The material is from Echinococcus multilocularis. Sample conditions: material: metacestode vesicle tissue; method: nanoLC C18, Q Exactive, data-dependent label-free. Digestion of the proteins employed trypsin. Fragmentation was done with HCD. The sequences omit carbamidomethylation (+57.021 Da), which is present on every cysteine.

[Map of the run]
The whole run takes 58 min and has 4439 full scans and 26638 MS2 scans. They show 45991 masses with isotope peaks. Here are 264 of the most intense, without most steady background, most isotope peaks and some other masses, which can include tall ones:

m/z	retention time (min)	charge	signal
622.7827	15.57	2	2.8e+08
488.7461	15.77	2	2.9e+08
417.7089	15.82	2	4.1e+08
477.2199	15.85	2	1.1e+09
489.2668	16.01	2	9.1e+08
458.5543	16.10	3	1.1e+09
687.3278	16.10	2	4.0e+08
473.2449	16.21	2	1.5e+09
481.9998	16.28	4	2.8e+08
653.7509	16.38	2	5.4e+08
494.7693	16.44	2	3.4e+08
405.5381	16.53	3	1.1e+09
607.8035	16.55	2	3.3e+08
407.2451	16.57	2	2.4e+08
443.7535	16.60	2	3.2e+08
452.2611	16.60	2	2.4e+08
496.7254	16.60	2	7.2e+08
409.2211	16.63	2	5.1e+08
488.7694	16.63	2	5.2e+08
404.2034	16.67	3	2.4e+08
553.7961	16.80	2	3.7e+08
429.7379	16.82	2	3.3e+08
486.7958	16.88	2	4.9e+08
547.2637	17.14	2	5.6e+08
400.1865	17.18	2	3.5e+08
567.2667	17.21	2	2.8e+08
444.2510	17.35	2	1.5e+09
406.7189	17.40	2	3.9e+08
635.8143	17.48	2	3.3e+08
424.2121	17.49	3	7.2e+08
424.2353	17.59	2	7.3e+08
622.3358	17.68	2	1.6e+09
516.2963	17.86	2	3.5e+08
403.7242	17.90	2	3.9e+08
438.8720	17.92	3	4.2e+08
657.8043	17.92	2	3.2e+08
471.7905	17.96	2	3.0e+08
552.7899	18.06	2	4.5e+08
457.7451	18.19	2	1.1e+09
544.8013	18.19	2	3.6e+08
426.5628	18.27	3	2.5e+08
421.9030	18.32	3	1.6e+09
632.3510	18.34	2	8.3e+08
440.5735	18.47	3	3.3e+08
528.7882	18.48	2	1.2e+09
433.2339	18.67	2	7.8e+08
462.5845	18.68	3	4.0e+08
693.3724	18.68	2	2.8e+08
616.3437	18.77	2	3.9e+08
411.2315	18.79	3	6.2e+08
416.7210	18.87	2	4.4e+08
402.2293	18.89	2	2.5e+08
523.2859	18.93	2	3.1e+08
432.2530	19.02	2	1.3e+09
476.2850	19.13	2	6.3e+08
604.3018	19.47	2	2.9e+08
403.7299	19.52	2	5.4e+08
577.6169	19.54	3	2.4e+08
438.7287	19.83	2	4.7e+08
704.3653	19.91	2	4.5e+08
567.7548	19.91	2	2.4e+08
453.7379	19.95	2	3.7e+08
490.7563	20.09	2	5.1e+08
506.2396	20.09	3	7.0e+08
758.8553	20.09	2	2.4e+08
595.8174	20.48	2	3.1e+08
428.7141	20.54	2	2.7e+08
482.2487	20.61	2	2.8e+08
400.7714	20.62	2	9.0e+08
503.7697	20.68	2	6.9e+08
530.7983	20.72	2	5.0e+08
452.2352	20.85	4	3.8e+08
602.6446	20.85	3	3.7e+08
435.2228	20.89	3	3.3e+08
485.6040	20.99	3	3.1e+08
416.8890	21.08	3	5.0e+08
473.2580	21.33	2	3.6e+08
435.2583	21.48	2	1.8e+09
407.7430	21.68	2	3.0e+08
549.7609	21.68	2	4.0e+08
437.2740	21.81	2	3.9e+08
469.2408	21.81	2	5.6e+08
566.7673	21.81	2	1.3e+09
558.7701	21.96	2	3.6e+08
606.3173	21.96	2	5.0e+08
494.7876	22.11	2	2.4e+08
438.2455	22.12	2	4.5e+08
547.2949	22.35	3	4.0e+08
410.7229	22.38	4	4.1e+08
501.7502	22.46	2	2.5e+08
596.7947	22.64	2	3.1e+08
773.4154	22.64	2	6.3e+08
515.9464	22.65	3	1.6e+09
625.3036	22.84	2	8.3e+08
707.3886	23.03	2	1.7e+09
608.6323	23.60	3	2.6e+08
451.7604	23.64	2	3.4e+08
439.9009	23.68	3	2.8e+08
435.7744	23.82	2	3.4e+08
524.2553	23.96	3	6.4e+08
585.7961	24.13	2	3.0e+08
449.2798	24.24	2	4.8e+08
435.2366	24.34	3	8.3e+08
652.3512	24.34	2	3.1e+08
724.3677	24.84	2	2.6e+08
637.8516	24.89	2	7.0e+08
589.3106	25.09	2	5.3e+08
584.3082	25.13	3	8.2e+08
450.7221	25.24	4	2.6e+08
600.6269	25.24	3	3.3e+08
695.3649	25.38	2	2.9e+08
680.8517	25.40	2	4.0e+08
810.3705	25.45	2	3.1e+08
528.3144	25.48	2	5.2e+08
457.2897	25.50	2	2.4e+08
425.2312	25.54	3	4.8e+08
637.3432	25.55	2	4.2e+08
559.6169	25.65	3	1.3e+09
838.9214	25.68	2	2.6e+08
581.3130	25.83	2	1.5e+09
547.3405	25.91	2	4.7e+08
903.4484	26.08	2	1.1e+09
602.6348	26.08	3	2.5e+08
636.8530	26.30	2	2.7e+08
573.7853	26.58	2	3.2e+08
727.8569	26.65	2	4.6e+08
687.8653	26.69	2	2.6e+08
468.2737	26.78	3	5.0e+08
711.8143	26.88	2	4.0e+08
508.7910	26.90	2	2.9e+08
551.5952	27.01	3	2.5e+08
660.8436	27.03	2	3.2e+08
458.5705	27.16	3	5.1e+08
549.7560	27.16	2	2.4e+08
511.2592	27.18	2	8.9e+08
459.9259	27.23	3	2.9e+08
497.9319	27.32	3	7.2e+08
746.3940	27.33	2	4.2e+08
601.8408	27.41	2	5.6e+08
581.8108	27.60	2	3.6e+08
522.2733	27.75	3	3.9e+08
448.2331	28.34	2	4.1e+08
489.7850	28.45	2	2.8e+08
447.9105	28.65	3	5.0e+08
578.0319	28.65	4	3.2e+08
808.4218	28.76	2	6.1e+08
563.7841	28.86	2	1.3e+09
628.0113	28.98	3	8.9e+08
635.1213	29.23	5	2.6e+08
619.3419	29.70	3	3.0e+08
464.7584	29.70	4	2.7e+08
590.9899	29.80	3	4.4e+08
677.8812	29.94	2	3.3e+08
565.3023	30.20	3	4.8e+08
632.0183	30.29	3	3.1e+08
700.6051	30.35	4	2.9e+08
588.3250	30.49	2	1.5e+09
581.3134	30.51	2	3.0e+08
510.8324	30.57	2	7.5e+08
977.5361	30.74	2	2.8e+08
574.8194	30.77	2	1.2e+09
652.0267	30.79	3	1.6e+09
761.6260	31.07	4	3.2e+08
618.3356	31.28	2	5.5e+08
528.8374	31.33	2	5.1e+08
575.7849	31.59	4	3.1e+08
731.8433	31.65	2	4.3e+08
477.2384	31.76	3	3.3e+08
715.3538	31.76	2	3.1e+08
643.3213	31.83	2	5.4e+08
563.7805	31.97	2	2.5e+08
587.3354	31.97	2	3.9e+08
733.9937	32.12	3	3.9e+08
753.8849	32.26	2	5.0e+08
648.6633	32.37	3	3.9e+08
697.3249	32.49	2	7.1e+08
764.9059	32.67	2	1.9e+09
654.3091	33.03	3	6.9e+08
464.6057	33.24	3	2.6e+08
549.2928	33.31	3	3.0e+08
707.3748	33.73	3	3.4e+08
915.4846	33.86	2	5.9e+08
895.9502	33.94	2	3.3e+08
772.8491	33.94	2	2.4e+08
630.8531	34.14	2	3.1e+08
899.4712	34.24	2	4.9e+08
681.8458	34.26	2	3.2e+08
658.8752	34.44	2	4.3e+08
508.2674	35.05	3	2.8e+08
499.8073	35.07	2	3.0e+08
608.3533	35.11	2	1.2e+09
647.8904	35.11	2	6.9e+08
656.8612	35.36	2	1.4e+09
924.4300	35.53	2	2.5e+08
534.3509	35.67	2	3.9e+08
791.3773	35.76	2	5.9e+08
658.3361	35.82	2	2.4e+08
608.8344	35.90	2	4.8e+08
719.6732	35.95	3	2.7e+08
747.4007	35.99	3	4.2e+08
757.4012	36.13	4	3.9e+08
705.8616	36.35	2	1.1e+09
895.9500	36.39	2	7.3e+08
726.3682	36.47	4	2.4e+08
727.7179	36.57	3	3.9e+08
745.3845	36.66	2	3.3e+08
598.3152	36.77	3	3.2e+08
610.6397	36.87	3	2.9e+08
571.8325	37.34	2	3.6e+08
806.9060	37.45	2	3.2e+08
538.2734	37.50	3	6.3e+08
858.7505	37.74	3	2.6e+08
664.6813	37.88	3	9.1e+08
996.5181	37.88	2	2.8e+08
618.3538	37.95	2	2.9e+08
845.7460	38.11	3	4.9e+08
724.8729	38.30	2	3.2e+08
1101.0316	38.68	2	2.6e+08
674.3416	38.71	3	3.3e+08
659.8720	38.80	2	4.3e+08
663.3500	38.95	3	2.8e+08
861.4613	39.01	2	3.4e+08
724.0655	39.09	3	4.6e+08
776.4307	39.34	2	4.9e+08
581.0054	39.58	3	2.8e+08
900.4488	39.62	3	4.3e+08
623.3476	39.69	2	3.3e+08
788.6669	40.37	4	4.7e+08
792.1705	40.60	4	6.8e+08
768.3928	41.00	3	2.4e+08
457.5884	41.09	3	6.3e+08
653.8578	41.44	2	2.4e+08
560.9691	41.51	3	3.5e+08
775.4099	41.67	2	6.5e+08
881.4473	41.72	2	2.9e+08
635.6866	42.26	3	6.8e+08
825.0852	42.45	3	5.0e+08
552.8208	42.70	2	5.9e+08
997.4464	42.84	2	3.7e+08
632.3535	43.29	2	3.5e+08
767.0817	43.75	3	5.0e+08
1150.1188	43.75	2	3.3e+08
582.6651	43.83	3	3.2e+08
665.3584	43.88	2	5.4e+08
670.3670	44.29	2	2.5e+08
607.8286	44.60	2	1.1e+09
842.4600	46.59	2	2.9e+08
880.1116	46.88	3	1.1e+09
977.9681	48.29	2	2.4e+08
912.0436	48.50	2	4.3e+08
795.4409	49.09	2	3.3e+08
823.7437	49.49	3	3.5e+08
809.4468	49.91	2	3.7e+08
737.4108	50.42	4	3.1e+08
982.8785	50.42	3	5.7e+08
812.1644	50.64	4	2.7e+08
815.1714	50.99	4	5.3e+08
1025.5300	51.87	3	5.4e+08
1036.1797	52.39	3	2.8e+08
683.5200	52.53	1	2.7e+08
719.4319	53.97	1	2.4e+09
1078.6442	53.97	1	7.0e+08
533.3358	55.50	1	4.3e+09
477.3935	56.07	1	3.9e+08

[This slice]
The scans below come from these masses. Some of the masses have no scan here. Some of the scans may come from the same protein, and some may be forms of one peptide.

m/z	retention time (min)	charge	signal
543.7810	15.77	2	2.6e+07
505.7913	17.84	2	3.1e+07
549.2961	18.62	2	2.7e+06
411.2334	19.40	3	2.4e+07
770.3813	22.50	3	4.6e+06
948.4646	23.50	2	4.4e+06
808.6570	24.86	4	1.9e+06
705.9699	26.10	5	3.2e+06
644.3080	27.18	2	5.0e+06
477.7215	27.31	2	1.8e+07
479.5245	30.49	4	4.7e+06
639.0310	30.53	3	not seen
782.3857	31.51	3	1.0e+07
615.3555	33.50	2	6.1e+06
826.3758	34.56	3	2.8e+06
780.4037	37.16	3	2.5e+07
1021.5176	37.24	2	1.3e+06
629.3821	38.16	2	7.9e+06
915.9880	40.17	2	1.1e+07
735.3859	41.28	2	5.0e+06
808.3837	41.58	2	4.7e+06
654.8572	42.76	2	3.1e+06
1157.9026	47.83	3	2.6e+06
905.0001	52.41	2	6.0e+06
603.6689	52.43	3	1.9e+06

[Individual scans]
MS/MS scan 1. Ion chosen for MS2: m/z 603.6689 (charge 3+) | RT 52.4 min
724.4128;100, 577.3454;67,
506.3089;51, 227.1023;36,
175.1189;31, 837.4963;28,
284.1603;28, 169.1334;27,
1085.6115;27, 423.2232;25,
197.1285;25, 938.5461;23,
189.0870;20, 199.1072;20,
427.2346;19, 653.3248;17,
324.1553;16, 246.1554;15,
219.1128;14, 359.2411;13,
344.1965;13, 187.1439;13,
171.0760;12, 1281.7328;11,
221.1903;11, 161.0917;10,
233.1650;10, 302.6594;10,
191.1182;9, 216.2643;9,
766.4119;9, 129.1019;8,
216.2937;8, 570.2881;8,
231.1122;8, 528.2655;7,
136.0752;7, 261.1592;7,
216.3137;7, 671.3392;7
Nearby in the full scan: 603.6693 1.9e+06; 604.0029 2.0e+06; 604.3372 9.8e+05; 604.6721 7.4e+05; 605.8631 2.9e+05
Putative peptide: TSIPEPVFTLFAFLAR
Probability: 0.99
From: RhoGAP (EmuJ_001146600, A0A068YNS9)
Annotated peaks: y1 175.1189 | y2 246.1554 | y3 359.2411 | y4 506.3089 | y5 577.3454 | y6 724.4128 | y7 837.4963 | y8 938.5461 | y9 1085.6115 | y11 1281.7328 | b2 189.0870 | b5 528.2655 | b2-H2O 171.0760 | b3-H2O 284.1603 | a2 161.0917 | internal PV-CO 169.1334 | internal FA-CO 191.1182 | internal PV 197.1285 | internal PE-CO 199.1072 | internal FA 219.1128 | internal PE 227.1023 | internal LF-CO 233.1650 | internal LF 261.1592 | internal PEP 324.1553 | internal PVF 344.1965 | internal PEPV 423.2232 | internal PEPVF 570.2881 | internal PEPVFT 671.3392

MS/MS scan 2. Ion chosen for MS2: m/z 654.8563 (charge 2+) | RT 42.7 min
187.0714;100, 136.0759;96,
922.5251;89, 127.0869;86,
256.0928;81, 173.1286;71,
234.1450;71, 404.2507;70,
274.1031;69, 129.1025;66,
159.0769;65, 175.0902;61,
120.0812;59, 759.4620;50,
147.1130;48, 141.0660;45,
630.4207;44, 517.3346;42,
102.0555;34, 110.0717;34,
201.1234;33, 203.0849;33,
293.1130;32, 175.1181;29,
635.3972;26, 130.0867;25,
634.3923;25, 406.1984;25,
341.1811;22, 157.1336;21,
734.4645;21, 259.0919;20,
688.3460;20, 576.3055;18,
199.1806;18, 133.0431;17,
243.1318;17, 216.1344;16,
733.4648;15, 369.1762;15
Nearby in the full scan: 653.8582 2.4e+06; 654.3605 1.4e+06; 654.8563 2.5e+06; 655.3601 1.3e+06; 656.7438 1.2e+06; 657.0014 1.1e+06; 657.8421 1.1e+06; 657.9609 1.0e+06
Putative peptide: GESLYELLGISK
Probability: 0.99
From: DnaJ subfamily C B (EmuJ_000993600, A0A068YJ62)
Annotated peaks: y1 147.1130 | y2 234.1450 | y4 404.2507 | y5 517.3346 | y6 630.4207 | y7 759.4620 | y8 922.5251 | b2 187.0714 | b3 274.1031 | y1-H2O 129.1025 | y1-NH3 130.0867 | y2-H2O 216.1344 | b3-H2O 256.0928 | b4-H2O 369.1762 | a2 159.0769 | internal SL-CO 173.1286 | internal SL 201.1234 | internal EL 243.1318 | internal YE 293.1130 | internal LYE 406.1984 | immonium E 102.0555 | immonium Y 136.0759

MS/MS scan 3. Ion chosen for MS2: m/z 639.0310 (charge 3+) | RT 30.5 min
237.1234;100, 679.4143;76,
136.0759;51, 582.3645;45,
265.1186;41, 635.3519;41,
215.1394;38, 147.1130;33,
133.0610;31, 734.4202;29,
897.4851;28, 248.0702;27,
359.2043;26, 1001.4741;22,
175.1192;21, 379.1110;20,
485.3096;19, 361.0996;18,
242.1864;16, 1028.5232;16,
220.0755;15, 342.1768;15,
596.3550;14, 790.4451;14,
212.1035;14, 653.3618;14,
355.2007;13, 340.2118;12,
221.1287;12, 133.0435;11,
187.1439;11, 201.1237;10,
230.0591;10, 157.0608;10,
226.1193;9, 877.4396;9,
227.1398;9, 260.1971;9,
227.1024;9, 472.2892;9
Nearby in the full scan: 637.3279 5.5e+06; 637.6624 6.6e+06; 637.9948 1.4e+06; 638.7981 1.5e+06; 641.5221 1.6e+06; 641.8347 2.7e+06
Putative peptide: TYLKFPEKVEPPPQLK selected as M+1
Probability: 0.90
From: Cytochrome oxidase biolocus tagsis protein (EmuJ_000251800, A0A087W281)
Annotated peaks: y1 147.1130 | y2 260.1971 | y4 485.3096 | y5 582.3645 | y6 679.4143 | y6²⁺ 340.2118 | b2 265.1186 | b5 653.3618 | y2-H2O 242.1864 | y7-H2O 790.4451 | b5-H2O 635.3519 | a2 237.1234 | internal PQ 226.1193 | internal PE 227.1024 | internal PEK 355.2007 | immonium Y 136.0759

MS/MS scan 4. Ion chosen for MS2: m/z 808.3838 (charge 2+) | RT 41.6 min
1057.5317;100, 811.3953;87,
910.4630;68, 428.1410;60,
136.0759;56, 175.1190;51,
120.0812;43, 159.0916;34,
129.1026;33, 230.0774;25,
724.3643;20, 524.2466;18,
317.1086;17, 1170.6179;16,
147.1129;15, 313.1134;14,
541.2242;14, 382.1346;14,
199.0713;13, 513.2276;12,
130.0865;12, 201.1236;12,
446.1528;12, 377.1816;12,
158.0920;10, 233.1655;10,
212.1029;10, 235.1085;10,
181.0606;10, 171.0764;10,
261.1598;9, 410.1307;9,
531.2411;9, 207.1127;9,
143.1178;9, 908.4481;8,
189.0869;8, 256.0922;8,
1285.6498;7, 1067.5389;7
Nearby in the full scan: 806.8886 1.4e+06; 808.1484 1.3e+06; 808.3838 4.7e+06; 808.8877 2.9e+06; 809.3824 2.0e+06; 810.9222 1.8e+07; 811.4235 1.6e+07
Putative peptide: ESGGDIFVSSLFSDR
Probability: 0.99
From: RhoGAP (EmuJ_001146600, A0A068YNS9)
Annotated peaks: y1 175.1190 | y3 377.1816 | y4 524.2466 | y6 724.3643 | y7 811.3953 | y8 910.4630 | y9 1057.5317 | y10 1170.6179 | y11 1285.6498 | b5 446.1528 | y1-NH3 158.0920 | b2-H2O 199.0713 | b3-H2O 256.0922 | b4-H2O 313.1134 | b5-H2O 428.1410 | b6-H2O 541.2242 | a2 189.0869 | internal SL 201.1236 | internal FS-CO 207.1127 | internal GGD 230.0774 | internal IF-CO 233.1655 | internal FS 235.1085 | internal IF 261.1598 | internal SGGD 317.1086 | immonium F 120.0812

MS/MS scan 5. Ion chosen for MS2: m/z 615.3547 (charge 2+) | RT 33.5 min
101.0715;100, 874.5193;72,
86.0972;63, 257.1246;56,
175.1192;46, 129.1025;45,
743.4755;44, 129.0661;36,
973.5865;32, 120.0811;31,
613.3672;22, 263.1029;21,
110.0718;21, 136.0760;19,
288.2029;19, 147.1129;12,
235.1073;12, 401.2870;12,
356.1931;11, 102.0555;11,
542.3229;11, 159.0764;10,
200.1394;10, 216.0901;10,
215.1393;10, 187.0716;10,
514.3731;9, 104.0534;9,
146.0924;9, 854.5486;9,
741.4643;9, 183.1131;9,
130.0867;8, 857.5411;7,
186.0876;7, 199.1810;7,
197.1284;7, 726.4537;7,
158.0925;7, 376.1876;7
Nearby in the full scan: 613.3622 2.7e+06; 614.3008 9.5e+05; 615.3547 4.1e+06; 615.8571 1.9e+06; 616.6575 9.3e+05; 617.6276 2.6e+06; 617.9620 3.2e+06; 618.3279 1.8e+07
Putative peptide: GAQVMQTLILR
Probability: 0.99
From: RhoGAP (EmuJ_001146600, A0A068YNS9)
Annotated peaks: y1 175.1192 | y2 288.2029 | y3 401.2870 | y4 514.3731 | y6 743.4755 | y7 874.5193 | y8 973.5865 | b2 129.0661 | b3 257.1246 | b4 356.1931 | y1-NH3 158.0925 | y6-NH3 726.4537 | y9-H2O²⁺ 542.3229 | a2 101.0715 | internal TL-H2O 197.1284 | internal TL 215.1393 | immonium L/I 86.0972 | immonium M 104.0534

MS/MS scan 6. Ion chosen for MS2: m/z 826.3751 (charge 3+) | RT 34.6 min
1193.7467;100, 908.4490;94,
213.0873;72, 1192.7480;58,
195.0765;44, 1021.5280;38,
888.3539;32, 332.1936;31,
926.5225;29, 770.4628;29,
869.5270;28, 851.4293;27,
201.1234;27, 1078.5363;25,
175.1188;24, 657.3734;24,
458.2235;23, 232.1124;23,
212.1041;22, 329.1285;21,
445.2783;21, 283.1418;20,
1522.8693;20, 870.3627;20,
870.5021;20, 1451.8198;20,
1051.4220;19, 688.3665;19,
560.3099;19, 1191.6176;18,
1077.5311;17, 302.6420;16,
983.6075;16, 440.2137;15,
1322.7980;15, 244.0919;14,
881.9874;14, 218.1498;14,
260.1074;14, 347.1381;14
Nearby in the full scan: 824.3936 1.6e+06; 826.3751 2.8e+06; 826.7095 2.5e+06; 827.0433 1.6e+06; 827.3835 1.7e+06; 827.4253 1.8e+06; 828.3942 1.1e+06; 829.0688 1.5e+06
Putative peptide: no reliable match

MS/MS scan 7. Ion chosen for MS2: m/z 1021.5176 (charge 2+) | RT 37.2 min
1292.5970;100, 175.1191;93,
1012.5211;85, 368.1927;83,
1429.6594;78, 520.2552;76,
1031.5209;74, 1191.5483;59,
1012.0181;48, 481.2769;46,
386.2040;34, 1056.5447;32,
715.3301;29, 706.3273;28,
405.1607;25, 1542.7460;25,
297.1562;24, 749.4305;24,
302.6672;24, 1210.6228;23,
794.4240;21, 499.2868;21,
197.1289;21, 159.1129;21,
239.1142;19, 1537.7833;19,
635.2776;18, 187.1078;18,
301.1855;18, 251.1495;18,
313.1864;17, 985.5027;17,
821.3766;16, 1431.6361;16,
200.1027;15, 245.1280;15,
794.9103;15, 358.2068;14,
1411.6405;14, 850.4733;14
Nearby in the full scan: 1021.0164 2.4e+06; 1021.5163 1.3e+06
Putative peptide: SVAGALLHTCPLSVDMVDR selected as M+1
Probability: 0.99
From: RhoGAP (EmuJ_001146600, A0A068YNS9)
Annotated peaks: y1 175.1191 | y4 520.2552 | y5 635.2776 | y7 821.3766 | y9 1031.5209 | y10 1191.5483 | y11 1292.5970 | y12 1429.6594 | y12²⁺ 715.3301 | y13 1542.7460 | b2 187.1078 | b5 386.2040 | b6 499.2868 | b8 749.4305 | b9 850.4733 | y12-H2O 1411.6405 | y12-H2O²⁺ 706.3273 | b4-H2O 297.1562 | b5-H2O 368.1927 | b6-H2O 481.2769 | a2 159.1129 | a5 358.2068 | prec-H2O²⁺ 1012.0181 | internal AGA 200.1027 | internal HT 239.1142 | internal LH 251.1495 | internal AGAL 313.1864 | prec-H2O²⁺ M+1 1012.5211

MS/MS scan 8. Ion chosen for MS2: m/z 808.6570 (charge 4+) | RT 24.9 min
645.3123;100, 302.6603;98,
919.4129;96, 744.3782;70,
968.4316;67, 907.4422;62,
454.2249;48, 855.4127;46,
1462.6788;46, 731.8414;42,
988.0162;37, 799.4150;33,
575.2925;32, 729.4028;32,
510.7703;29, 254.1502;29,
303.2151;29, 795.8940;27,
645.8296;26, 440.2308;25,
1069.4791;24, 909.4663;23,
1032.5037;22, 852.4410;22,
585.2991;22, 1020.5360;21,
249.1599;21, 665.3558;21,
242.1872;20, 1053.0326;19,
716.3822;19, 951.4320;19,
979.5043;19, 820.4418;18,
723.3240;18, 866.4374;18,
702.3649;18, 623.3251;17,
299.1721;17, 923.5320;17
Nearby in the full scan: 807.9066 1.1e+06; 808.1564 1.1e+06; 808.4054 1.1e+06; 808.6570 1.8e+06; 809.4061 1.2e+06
Putative peptide: unassigned

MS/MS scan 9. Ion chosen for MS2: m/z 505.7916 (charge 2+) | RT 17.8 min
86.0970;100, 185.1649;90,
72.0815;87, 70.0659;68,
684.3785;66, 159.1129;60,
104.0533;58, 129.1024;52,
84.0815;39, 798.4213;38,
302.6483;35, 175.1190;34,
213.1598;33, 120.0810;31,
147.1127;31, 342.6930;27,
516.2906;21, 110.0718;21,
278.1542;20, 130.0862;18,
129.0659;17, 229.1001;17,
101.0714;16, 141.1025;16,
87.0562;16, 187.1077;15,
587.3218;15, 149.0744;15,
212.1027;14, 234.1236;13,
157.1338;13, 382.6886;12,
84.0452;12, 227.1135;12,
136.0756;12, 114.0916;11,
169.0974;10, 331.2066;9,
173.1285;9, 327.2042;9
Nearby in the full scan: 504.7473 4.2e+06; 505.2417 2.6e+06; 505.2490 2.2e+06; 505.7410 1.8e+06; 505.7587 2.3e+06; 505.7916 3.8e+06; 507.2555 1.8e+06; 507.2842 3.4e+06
Putative peptide: VINPAGQGVR
Probability: 0.99
From: Expressed protein (EmuJ_000796500, A0A068Y796)
Annotated peaks: y1 175.1190 | y3 331.2066 | y5 516.2906 | y6 587.3218 | y7 684.3785 | y7²⁺ 342.6930 | y8 798.4213 | b2 213.1598 | b3 327.2042 | a2 185.1649 | internal AG 129.0659 | internal PA-CO 141.1025 | internal PA 169.0974 | internal NP 212.1027 | immonium P 70.0659 | immonium V 72.0815 | immonium Q-NH3 84.0452 | immonium L/I 86.0970 | immonium N 87.0562 | immonium Q 101.0714

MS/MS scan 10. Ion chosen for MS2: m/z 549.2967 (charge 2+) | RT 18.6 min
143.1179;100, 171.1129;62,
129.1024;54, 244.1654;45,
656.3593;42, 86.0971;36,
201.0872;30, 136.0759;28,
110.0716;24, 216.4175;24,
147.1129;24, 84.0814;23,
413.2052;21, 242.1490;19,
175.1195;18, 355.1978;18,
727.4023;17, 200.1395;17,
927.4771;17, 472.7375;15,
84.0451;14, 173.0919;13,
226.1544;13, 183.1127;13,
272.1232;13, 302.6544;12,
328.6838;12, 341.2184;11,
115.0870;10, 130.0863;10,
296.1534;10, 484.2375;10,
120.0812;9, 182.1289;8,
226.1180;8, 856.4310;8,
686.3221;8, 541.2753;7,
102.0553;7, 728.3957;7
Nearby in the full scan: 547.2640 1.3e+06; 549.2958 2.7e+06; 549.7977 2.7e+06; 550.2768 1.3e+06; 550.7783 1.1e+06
Putative peptide: AVAEAPSVEPK
Probability: 0.99
From: RhoGAP (EmuJ_001146600, A0A068YNS9)
Annotated peaks: y1 147.1129 | y2 244.1654 | y6 656.3593 | y6²⁺ 328.6838 | y7 727.4023 | y8 856.4310 | y9 927.4771 | b2 171.1129 | b3 242.1490 | y1-H2O 129.1024 | y1-NH3 130.0863 | y2-H2O 226.1544 | y3-H2O 355.1978 | a2 143.1179 | internal AE-CO 173.0919 | internal AE 201.0872 | internal AEA 272.1232 | internal PSVE 413.2052 | immonium E-H2O 84.0451 | immonium K-NH3 84.0814 | immonium E 102.0553

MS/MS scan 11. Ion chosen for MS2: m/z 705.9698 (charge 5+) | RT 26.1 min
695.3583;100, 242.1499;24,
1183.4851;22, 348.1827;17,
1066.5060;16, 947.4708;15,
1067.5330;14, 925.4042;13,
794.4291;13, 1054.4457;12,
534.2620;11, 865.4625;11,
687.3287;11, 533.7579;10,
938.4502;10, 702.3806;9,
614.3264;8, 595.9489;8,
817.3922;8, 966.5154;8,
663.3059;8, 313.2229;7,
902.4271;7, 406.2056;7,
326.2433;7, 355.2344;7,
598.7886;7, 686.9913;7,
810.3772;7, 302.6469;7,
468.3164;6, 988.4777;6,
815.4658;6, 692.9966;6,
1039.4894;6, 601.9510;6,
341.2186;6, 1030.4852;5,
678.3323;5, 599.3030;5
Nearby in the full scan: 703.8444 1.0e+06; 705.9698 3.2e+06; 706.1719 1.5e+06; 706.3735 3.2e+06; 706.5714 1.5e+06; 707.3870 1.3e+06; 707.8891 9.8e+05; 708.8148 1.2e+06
Putative peptide: LLVAAVPPSTPHSPHQPPSASGATSATTAVPSAQHR
Probability: 0.60
From: RhoGAP (EmuJ_001146600, A0A068YNS9), if the peptide is right
Annotated peaks: y6 695.3583 | y6²⁺ 348.1827 | y7 794.4291 | y8 865.4625 | y9 966.5154 | y20²⁺ 947.4708 | y33³⁺ 1067.5330 | b3 326.2433 | b5 468.3164 | y6-NH3 678.3323 | internal VAA 242.1499 | internal VAAV 341.2186 | internal LVAA 355.2344
Probable co-eluting peptide: LLEEDFEQSSGR/2 at m/z 705.33, with y4 406.2056 | y5 534.2620 | y6 663.3059 | y7 810.3772 | y8 925.4042 | y9 1054.4457 | y10 1183.4851

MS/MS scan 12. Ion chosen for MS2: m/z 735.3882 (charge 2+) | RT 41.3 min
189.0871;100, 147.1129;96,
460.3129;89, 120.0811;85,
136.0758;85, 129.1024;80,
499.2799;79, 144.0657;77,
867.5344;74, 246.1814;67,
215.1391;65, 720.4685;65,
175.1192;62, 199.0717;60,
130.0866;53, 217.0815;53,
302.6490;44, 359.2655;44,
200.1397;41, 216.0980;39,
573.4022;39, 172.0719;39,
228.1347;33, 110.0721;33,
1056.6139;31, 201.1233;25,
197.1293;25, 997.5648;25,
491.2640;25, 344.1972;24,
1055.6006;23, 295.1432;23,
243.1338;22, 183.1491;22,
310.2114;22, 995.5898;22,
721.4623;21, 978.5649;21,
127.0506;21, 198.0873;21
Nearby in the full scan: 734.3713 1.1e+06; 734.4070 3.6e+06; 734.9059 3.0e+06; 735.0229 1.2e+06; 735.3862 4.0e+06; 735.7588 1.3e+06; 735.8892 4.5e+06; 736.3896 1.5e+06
Putative peptide: DTNGSQFFITLVK
Probability: 0.99
From: Peptidyl-prolyl cis-trans isomerase (EmuJ_001015600, A0A068YJT9)
Annotated peaks: y1 147.1129 | y2 246.1814 | y3 359.2655 | y4 460.3129 | y5 573.4022 | y6 720.4685 | y7 867.5344 | y8 995.5898 | b2 217.0815 | y1-H2O 129.1024 | y1-NH3 130.0866 | y8-NH3 978.5649 | b2-H2O 199.0717 | a2 189.0871 | internal NG 172.0719 | internal IT-H2O 197.1293 | internal TN-H2O 198.0873 | internal IT 215.1391 | internal TN 216.0980 | internal FF 295.1432 | immonium F 120.0811

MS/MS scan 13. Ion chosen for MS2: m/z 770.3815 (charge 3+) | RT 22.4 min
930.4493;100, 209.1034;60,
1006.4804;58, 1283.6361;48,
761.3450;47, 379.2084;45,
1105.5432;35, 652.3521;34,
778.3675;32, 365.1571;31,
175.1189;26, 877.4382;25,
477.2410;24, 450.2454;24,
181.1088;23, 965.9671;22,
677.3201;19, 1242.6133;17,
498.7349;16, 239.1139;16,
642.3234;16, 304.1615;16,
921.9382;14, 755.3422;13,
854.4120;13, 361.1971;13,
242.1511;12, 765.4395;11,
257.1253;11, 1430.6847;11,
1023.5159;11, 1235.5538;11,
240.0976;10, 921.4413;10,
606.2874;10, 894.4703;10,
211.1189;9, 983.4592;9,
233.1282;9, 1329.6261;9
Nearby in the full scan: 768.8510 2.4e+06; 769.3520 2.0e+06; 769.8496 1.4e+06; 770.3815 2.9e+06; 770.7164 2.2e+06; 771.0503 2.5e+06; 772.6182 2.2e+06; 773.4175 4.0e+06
Putative peptide: LQHAPGFQTSHVEVTAEGSTGR
Probability: 0.99
From: RhoGAP (EmuJ_001146600, A0A068YNS9)
Annotated peaks: y1 175.1189 | y5 477.2410 | y6 606.2874 | y7 677.3201 | y8 778.3675 | y9 877.4382 | y10 1006.4804 | y11 1105.5432 | y12 1242.6133 | y13 1329.6261 | y14 1430.6847 | y18²⁺ 930.4493 | y19²⁺ 965.9671 | b2 242.1511 | b3 379.2084 | b4 450.2454 | y8-NH3 761.3450 | y18-H2O²⁺ 921.4413 | y18-NH3²⁺ 921.9382 | b3-H2O 361.1971 | internal HA-CO 181.1088 | internal HA 209.1034

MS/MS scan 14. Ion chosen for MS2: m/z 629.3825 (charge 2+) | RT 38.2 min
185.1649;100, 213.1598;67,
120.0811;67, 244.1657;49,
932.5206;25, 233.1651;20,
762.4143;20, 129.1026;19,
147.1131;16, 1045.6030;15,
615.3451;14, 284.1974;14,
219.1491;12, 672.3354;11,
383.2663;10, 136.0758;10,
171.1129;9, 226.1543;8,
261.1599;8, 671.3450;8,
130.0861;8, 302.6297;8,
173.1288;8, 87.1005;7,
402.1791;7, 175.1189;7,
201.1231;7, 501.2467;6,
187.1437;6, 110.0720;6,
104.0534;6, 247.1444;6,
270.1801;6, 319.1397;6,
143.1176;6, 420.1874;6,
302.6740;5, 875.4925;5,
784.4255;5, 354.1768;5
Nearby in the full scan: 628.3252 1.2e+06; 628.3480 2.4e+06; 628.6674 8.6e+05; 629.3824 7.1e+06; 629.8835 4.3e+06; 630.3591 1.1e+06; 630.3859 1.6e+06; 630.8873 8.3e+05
Putative peptide: IVIGLFGNTVPK
Probability: 0.99
From: Peptidyl-prolyl cis-trans isomerase (EmuJ_001015600, A0A068YJT9)
Annotated peaks: y1 147.1131 | y2 244.1657 | y6 615.3451 | y7 762.4143 | y8 875.4925 | y9 932.5206 | y10 1045.6030 | b2 213.1598 | b4 383.2663 | y1-H2O 129.1026 | y1-NH3 130.0861 | y2-H2O 226.1543 | a2 185.1649 | internal IG-CO 143.1176 | internal IG 171.1129 | internal TV-CO 173.1288 | internal TV 201.1231 | internal LF-CO 233.1651 | internal LF 261.1599 | internal VIG 270.1801 | internal IGL 284.1974 | internal FGN 319.1397 | internal FGNT 420.1874 | immonium F 120.0811

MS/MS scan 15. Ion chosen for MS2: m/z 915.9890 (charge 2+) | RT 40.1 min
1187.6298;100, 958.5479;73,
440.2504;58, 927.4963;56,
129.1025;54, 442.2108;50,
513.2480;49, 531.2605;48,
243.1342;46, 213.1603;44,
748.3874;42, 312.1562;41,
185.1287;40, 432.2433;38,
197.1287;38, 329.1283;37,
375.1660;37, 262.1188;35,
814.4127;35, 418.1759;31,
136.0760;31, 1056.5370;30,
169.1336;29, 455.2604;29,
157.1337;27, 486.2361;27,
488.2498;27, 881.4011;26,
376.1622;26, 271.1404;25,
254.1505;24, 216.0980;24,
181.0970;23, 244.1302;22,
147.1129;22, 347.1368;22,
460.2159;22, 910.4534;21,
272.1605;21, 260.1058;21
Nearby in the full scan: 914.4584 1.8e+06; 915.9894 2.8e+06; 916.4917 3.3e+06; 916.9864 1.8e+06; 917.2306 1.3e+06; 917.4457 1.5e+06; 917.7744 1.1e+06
Putative peptide: IASAGMLPVDKPYNIEL
Probability: 0.90
From: Peptidyl-prolyl cis-trans isomerase (EmuJ_001015600, A0A068YJT9)
Annotated peaks: y6 748.3874 | y10 1187.6298 | b2 185.1287 | b3 272.1605 | b6 531.2605 | y2-H2O 243.1342 | b3-H2O 254.1505 | b6-H2O 513.2480 | a2 157.1337 | internal SAG 216.0980 | internal AGM 260.1058 | internal PVD 312.1562 | internal SAGM 347.1368 | internal PYN 375.1660 | internal PVDK 440.2504 | internal PYNI 488.2498 | immonium Y 136.0760

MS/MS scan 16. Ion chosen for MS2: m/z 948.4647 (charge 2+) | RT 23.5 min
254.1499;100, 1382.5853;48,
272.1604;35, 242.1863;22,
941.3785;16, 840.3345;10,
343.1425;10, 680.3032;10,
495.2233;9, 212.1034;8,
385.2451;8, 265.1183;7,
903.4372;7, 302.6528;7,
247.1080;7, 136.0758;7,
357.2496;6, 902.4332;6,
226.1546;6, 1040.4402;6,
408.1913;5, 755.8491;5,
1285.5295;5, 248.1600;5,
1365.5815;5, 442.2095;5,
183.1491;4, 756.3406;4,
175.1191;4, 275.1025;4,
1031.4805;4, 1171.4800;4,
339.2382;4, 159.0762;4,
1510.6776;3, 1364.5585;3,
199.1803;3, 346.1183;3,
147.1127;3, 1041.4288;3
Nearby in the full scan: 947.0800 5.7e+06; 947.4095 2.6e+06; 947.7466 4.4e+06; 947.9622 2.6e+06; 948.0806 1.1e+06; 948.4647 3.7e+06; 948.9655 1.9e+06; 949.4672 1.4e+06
Putative peptide: no peptide assigned

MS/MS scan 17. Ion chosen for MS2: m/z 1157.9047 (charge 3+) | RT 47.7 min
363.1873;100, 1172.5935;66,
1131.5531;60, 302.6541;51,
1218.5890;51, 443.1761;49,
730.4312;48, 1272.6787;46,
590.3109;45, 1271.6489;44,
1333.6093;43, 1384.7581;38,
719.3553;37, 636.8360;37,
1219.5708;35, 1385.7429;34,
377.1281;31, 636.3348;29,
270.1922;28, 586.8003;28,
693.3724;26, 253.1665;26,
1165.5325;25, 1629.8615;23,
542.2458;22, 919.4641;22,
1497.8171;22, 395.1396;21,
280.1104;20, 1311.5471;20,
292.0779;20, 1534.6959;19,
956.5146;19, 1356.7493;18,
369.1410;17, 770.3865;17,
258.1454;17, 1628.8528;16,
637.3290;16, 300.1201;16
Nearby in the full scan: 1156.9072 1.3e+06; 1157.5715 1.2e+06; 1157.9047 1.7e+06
Putative peptide: none found

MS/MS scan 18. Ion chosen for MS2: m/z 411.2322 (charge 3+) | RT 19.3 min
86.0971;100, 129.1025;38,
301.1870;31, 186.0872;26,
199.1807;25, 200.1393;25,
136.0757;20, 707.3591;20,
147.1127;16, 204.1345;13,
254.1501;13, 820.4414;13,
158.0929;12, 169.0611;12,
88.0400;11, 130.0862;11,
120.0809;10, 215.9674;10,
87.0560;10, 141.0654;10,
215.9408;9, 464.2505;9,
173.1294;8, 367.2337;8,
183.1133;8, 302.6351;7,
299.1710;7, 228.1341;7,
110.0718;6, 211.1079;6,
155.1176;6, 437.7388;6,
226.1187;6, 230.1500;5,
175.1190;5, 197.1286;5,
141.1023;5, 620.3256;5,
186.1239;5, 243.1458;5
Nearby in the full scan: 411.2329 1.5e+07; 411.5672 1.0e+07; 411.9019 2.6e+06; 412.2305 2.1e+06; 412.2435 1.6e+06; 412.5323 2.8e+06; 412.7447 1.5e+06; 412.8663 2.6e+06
Putative peptide: ANIILSDETKK
Probability: 0.90
From: DnaJ subfamily C B (EmuJ_000993600, A0A068YJ62)
Annotated peaks: y1 147.1127 | y5 620.3256 | y6 707.3591 | y7 820.4414 | b2 186.0872 | b3 299.1710 | y1-H2O 129.1025 | y1-NH3 130.0862 | b2-NH3 169.0611 | a2 158.0929 | internal NI-CO 200.1393 | internal NI 228.1341 | internal TK 230.1500 | immonium L/I 86.0971 | immonium N 87.0560 | immonium D 88.0400

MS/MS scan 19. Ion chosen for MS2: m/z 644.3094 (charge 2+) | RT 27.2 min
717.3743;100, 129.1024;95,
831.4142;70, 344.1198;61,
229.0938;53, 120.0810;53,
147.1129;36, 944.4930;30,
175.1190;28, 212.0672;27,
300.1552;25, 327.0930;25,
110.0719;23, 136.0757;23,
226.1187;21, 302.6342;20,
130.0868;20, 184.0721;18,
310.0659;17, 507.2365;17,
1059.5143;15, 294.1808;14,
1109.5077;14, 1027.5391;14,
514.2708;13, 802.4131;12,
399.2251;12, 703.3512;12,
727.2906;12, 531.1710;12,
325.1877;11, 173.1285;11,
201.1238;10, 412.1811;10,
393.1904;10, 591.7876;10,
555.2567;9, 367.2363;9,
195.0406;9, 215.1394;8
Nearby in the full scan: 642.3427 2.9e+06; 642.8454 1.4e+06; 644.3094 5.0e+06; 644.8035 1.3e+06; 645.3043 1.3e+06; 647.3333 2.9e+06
Putative peptide: NNDINPLNSMR
Probability: 0.99
From: Cytochrome oxidase biolocus tagsis protein (EmuJ_000251800, A0A087W281)
Annotated peaks: y1 175.1190 | y3 393.1904 | y4 507.2365 | y6 717.3743 | y7 831.4142 | y8 944.4930 | y9 1059.5143 | b2 229.0938 | b3 344.1198 | b2-NH3 212.0672 | b3-NH3 327.0930 | internal INP 325.1877

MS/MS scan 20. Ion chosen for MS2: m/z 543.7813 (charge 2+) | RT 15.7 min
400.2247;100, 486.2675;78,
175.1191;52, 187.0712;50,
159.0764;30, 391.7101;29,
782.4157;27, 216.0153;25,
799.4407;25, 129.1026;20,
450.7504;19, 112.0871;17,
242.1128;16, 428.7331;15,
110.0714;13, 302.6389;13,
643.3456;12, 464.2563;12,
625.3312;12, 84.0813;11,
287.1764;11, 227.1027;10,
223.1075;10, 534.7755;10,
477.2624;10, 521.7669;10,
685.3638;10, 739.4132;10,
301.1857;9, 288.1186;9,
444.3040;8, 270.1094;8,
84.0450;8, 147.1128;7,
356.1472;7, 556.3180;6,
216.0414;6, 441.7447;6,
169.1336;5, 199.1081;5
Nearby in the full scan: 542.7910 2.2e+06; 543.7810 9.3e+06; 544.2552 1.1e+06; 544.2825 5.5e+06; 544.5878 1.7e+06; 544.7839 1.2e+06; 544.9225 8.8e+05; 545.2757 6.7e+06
Putative peptide: DATPEEIRR
Probability: 0.99
From: DnaJ subfamily C B (EmuJ_000993600, A0A068YJ62)
Annotated peaks: y1 175.1191 | y3 444.3040 | y4²⁺ 287.1764 | y6 799.4407 | y6²⁺ 400.2247 | y7²⁺ 450.7504 | y8²⁺ 486.2675 | b2 187.0712 | b3 288.1186 | y4-NH3 556.3180 | y5-NH3 685.3638 | y6-NH3 782.4157 | y6-NH3²⁺ 391.7101 | y7-H2O²⁺ 441.7447 | y8-H2O²⁺ 477.2624 | b3-H2O 270.1094 | a2 159.0764 | prec-H2O²⁺ 534.7755 | internal TP 199.1081 | internal PE 227.1027 | internal PEE 356.1472 | internal PEEIR 625.3312 | immonium E-H2O 84.0450 | immonium R-NH3 112.0871

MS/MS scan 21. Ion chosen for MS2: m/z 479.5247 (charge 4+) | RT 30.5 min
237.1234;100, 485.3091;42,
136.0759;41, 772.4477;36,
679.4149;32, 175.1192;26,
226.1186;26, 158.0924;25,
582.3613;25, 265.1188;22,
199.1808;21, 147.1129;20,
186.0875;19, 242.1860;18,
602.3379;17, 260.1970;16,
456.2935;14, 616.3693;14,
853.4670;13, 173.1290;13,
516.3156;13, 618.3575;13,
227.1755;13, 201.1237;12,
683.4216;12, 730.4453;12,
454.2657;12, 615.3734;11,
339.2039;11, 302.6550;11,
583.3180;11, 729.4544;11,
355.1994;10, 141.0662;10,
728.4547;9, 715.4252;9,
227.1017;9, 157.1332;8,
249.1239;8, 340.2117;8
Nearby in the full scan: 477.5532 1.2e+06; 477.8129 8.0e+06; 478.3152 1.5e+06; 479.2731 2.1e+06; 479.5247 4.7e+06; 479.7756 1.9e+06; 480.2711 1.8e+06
Putative peptide: TYLKFPEKVEPPPQLK selected as M+1
Probability: 0.90
From: Cytochrome oxidase biolocus tagsis protein (EmuJ_000251800, A0A087W281)
Annotated peaks: y1 147.1129 | y2 260.1970 | y4 485.3091 | y5 582.3613 | y6 679.4149 | y6²⁺ 340.2117 | y8²⁺ 454.2657 | b2 265.1188 | y2-H2O 242.1860 | a2 237.1234 | internal PQ 226.1186 | internal PE 227.1017 | internal PQL 339.2039 | internal PEK 355.1994 | immonium Y 136.0759

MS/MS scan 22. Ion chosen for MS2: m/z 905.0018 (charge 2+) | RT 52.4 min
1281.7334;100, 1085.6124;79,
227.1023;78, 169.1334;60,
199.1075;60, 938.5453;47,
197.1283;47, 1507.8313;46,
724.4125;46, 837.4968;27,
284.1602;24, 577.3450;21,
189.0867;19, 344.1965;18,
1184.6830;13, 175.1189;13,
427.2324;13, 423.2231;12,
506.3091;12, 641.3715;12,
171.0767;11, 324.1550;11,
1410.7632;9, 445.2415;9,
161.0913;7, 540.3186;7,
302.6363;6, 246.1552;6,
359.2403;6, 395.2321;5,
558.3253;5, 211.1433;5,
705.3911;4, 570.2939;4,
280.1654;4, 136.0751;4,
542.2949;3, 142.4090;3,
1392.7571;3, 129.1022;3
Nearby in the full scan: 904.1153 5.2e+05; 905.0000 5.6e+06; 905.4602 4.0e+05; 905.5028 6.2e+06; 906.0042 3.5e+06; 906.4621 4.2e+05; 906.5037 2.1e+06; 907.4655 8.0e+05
The same neutral mass as scan 1, in a different charge state and at about the same time. Recurring here: scan 1's y3, y4, y5, y6, y7, y8, y9 and y11.
Putative peptide: TSIPEPVFTLFAFLAR
Probability: 0.99
From: RhoGAP (EmuJ_001146600, A0A068YNS9)
Annotated peaks: y1 175.1189 | y2 246.1552 | y3 359.2403 | y4 506.3091 | y5 577.3450 | y6 724.4125 | y7 837.4968 | y8 938.5453 | y9 1085.6124 | y10 1184.6830 | y11 1281.7334 | y11²⁺ 641.3715 | y13 1507.8313 | b2 189.0867 | y12-H2O 1392.7571 | b2-H2O 171.0767 | b3-H2O 284.1602 | a2 161.0913 | internal PV-CO 169.1334 | internal PV 197.1283 | internal PE-CO 199.1075 | internal IP 211.1433 | internal PE 227.1023 | internal PEP 324.1550 | internal PVF 344.1965 | internal PEPV 423.2231 | internal PVFT 445.2415 | internal PVFTL 558.3253 | internal PEPVF 570.2939 | internal PVFTLF 705.3911

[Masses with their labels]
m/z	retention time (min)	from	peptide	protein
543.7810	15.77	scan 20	DATPEEIRR	DnaJ subfamily C B (A0A068YJ62)
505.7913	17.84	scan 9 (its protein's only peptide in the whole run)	VINPAGQGVR	Expressed protein (A0A068Y796) (rests on one peptide)
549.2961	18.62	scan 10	AVAEAPSVEPK	RhoGAP (A0A068YNS9)
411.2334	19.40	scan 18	ANIILSDETKK	DnaJ subfamily C B (A0A068YJ62)
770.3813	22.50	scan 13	LQHAPGFQTSHVEVTAEGSTGR	RhoGAP (A0A068YNS9)
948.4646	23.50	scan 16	unknown	-
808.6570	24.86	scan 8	unknown	-
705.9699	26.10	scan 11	LLVAAVPPSTPHSPHQPPSASGATSATTAVPSAQHR (uncertain)	RhoGAP (A0A068YNS9), if the peptide is right
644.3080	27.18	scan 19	NNDINPLNSMR	Cytochrome oxidase biolocus tagsis protein (A0A087W281)
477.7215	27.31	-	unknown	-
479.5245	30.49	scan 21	TYLKFPEKVEPPPQLK selected as M+1	Cytochrome oxidase biolocus tagsis protein (A0A087W281)
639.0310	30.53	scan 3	TYLKFPEKVEPPPQLK selected as M+1	Cytochrome oxidase biolocus tagsis protein (A0A087W281)
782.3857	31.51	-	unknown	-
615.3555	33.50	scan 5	GAQVMQTLILR	RhoGAP (A0A068YNS9)
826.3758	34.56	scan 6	unknown	-
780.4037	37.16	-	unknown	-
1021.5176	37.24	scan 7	SVAGALLHTCPLSVDMVDR selected as M+1	RhoGAP (A0A068YNS9)
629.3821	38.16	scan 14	IVIGLFGNTVPK	Peptidyl-prolyl cis-trans isomerase (A0A068YJT9)
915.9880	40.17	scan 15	IASAGMLPVDKPYNIEL	Peptidyl-prolyl cis-trans isomerase (A0A068YJT9)
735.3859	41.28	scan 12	DTNGSQFFITLVK	Peptidyl-prolyl cis-trans isomerase (A0A068YJT9)
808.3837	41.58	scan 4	ESGGDIFVSSLFSDR	RhoGAP (A0A068YNS9)
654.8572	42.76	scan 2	GESLYELLGISK	DnaJ subfamily C B (A0A068YJ62)
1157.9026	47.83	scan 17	unknown	-
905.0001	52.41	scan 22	TSIPEPVFTLFAFLAR	RhoGAP (A0A068YNS9)
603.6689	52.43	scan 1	TSIPEPVFTLFAFLAR	RhoGAP (A0A068YNS9)

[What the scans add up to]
- Scans 1, 4, 5, 7, 10, 13 and 22: 6 peptides of RhoGAP (EmuJ_001146600, A0A068YNS9). These scans cover residues 97-112, 217-238, 244-258, 361-390 and 541-551 of its 733 residues. Scan 11 may belong here too.
- Scans 2, 18 and 20: 3 peptides of DnaJ subfamily C B (EmuJ_000993600, A0A068YJ62). These scans cover residues 29-49 and 79-89 of its 298 residues.
- Scans 3, 19 and 21: 2 peptides of Cytochrome oxidase biolocus tagsis protein (EmuJ_000251800, A0A087W281). These scans cover residues 185-195 and 316-331 of its 402 residues.
- Scans 12, 14 and 15: 3 peptides of Peptidyl-prolyl cis-trans isomerase (EmuJ_001015600, A0A068YJT9). These scans cover residues 42-53, 132-144 and 185-201 of its 201 residues.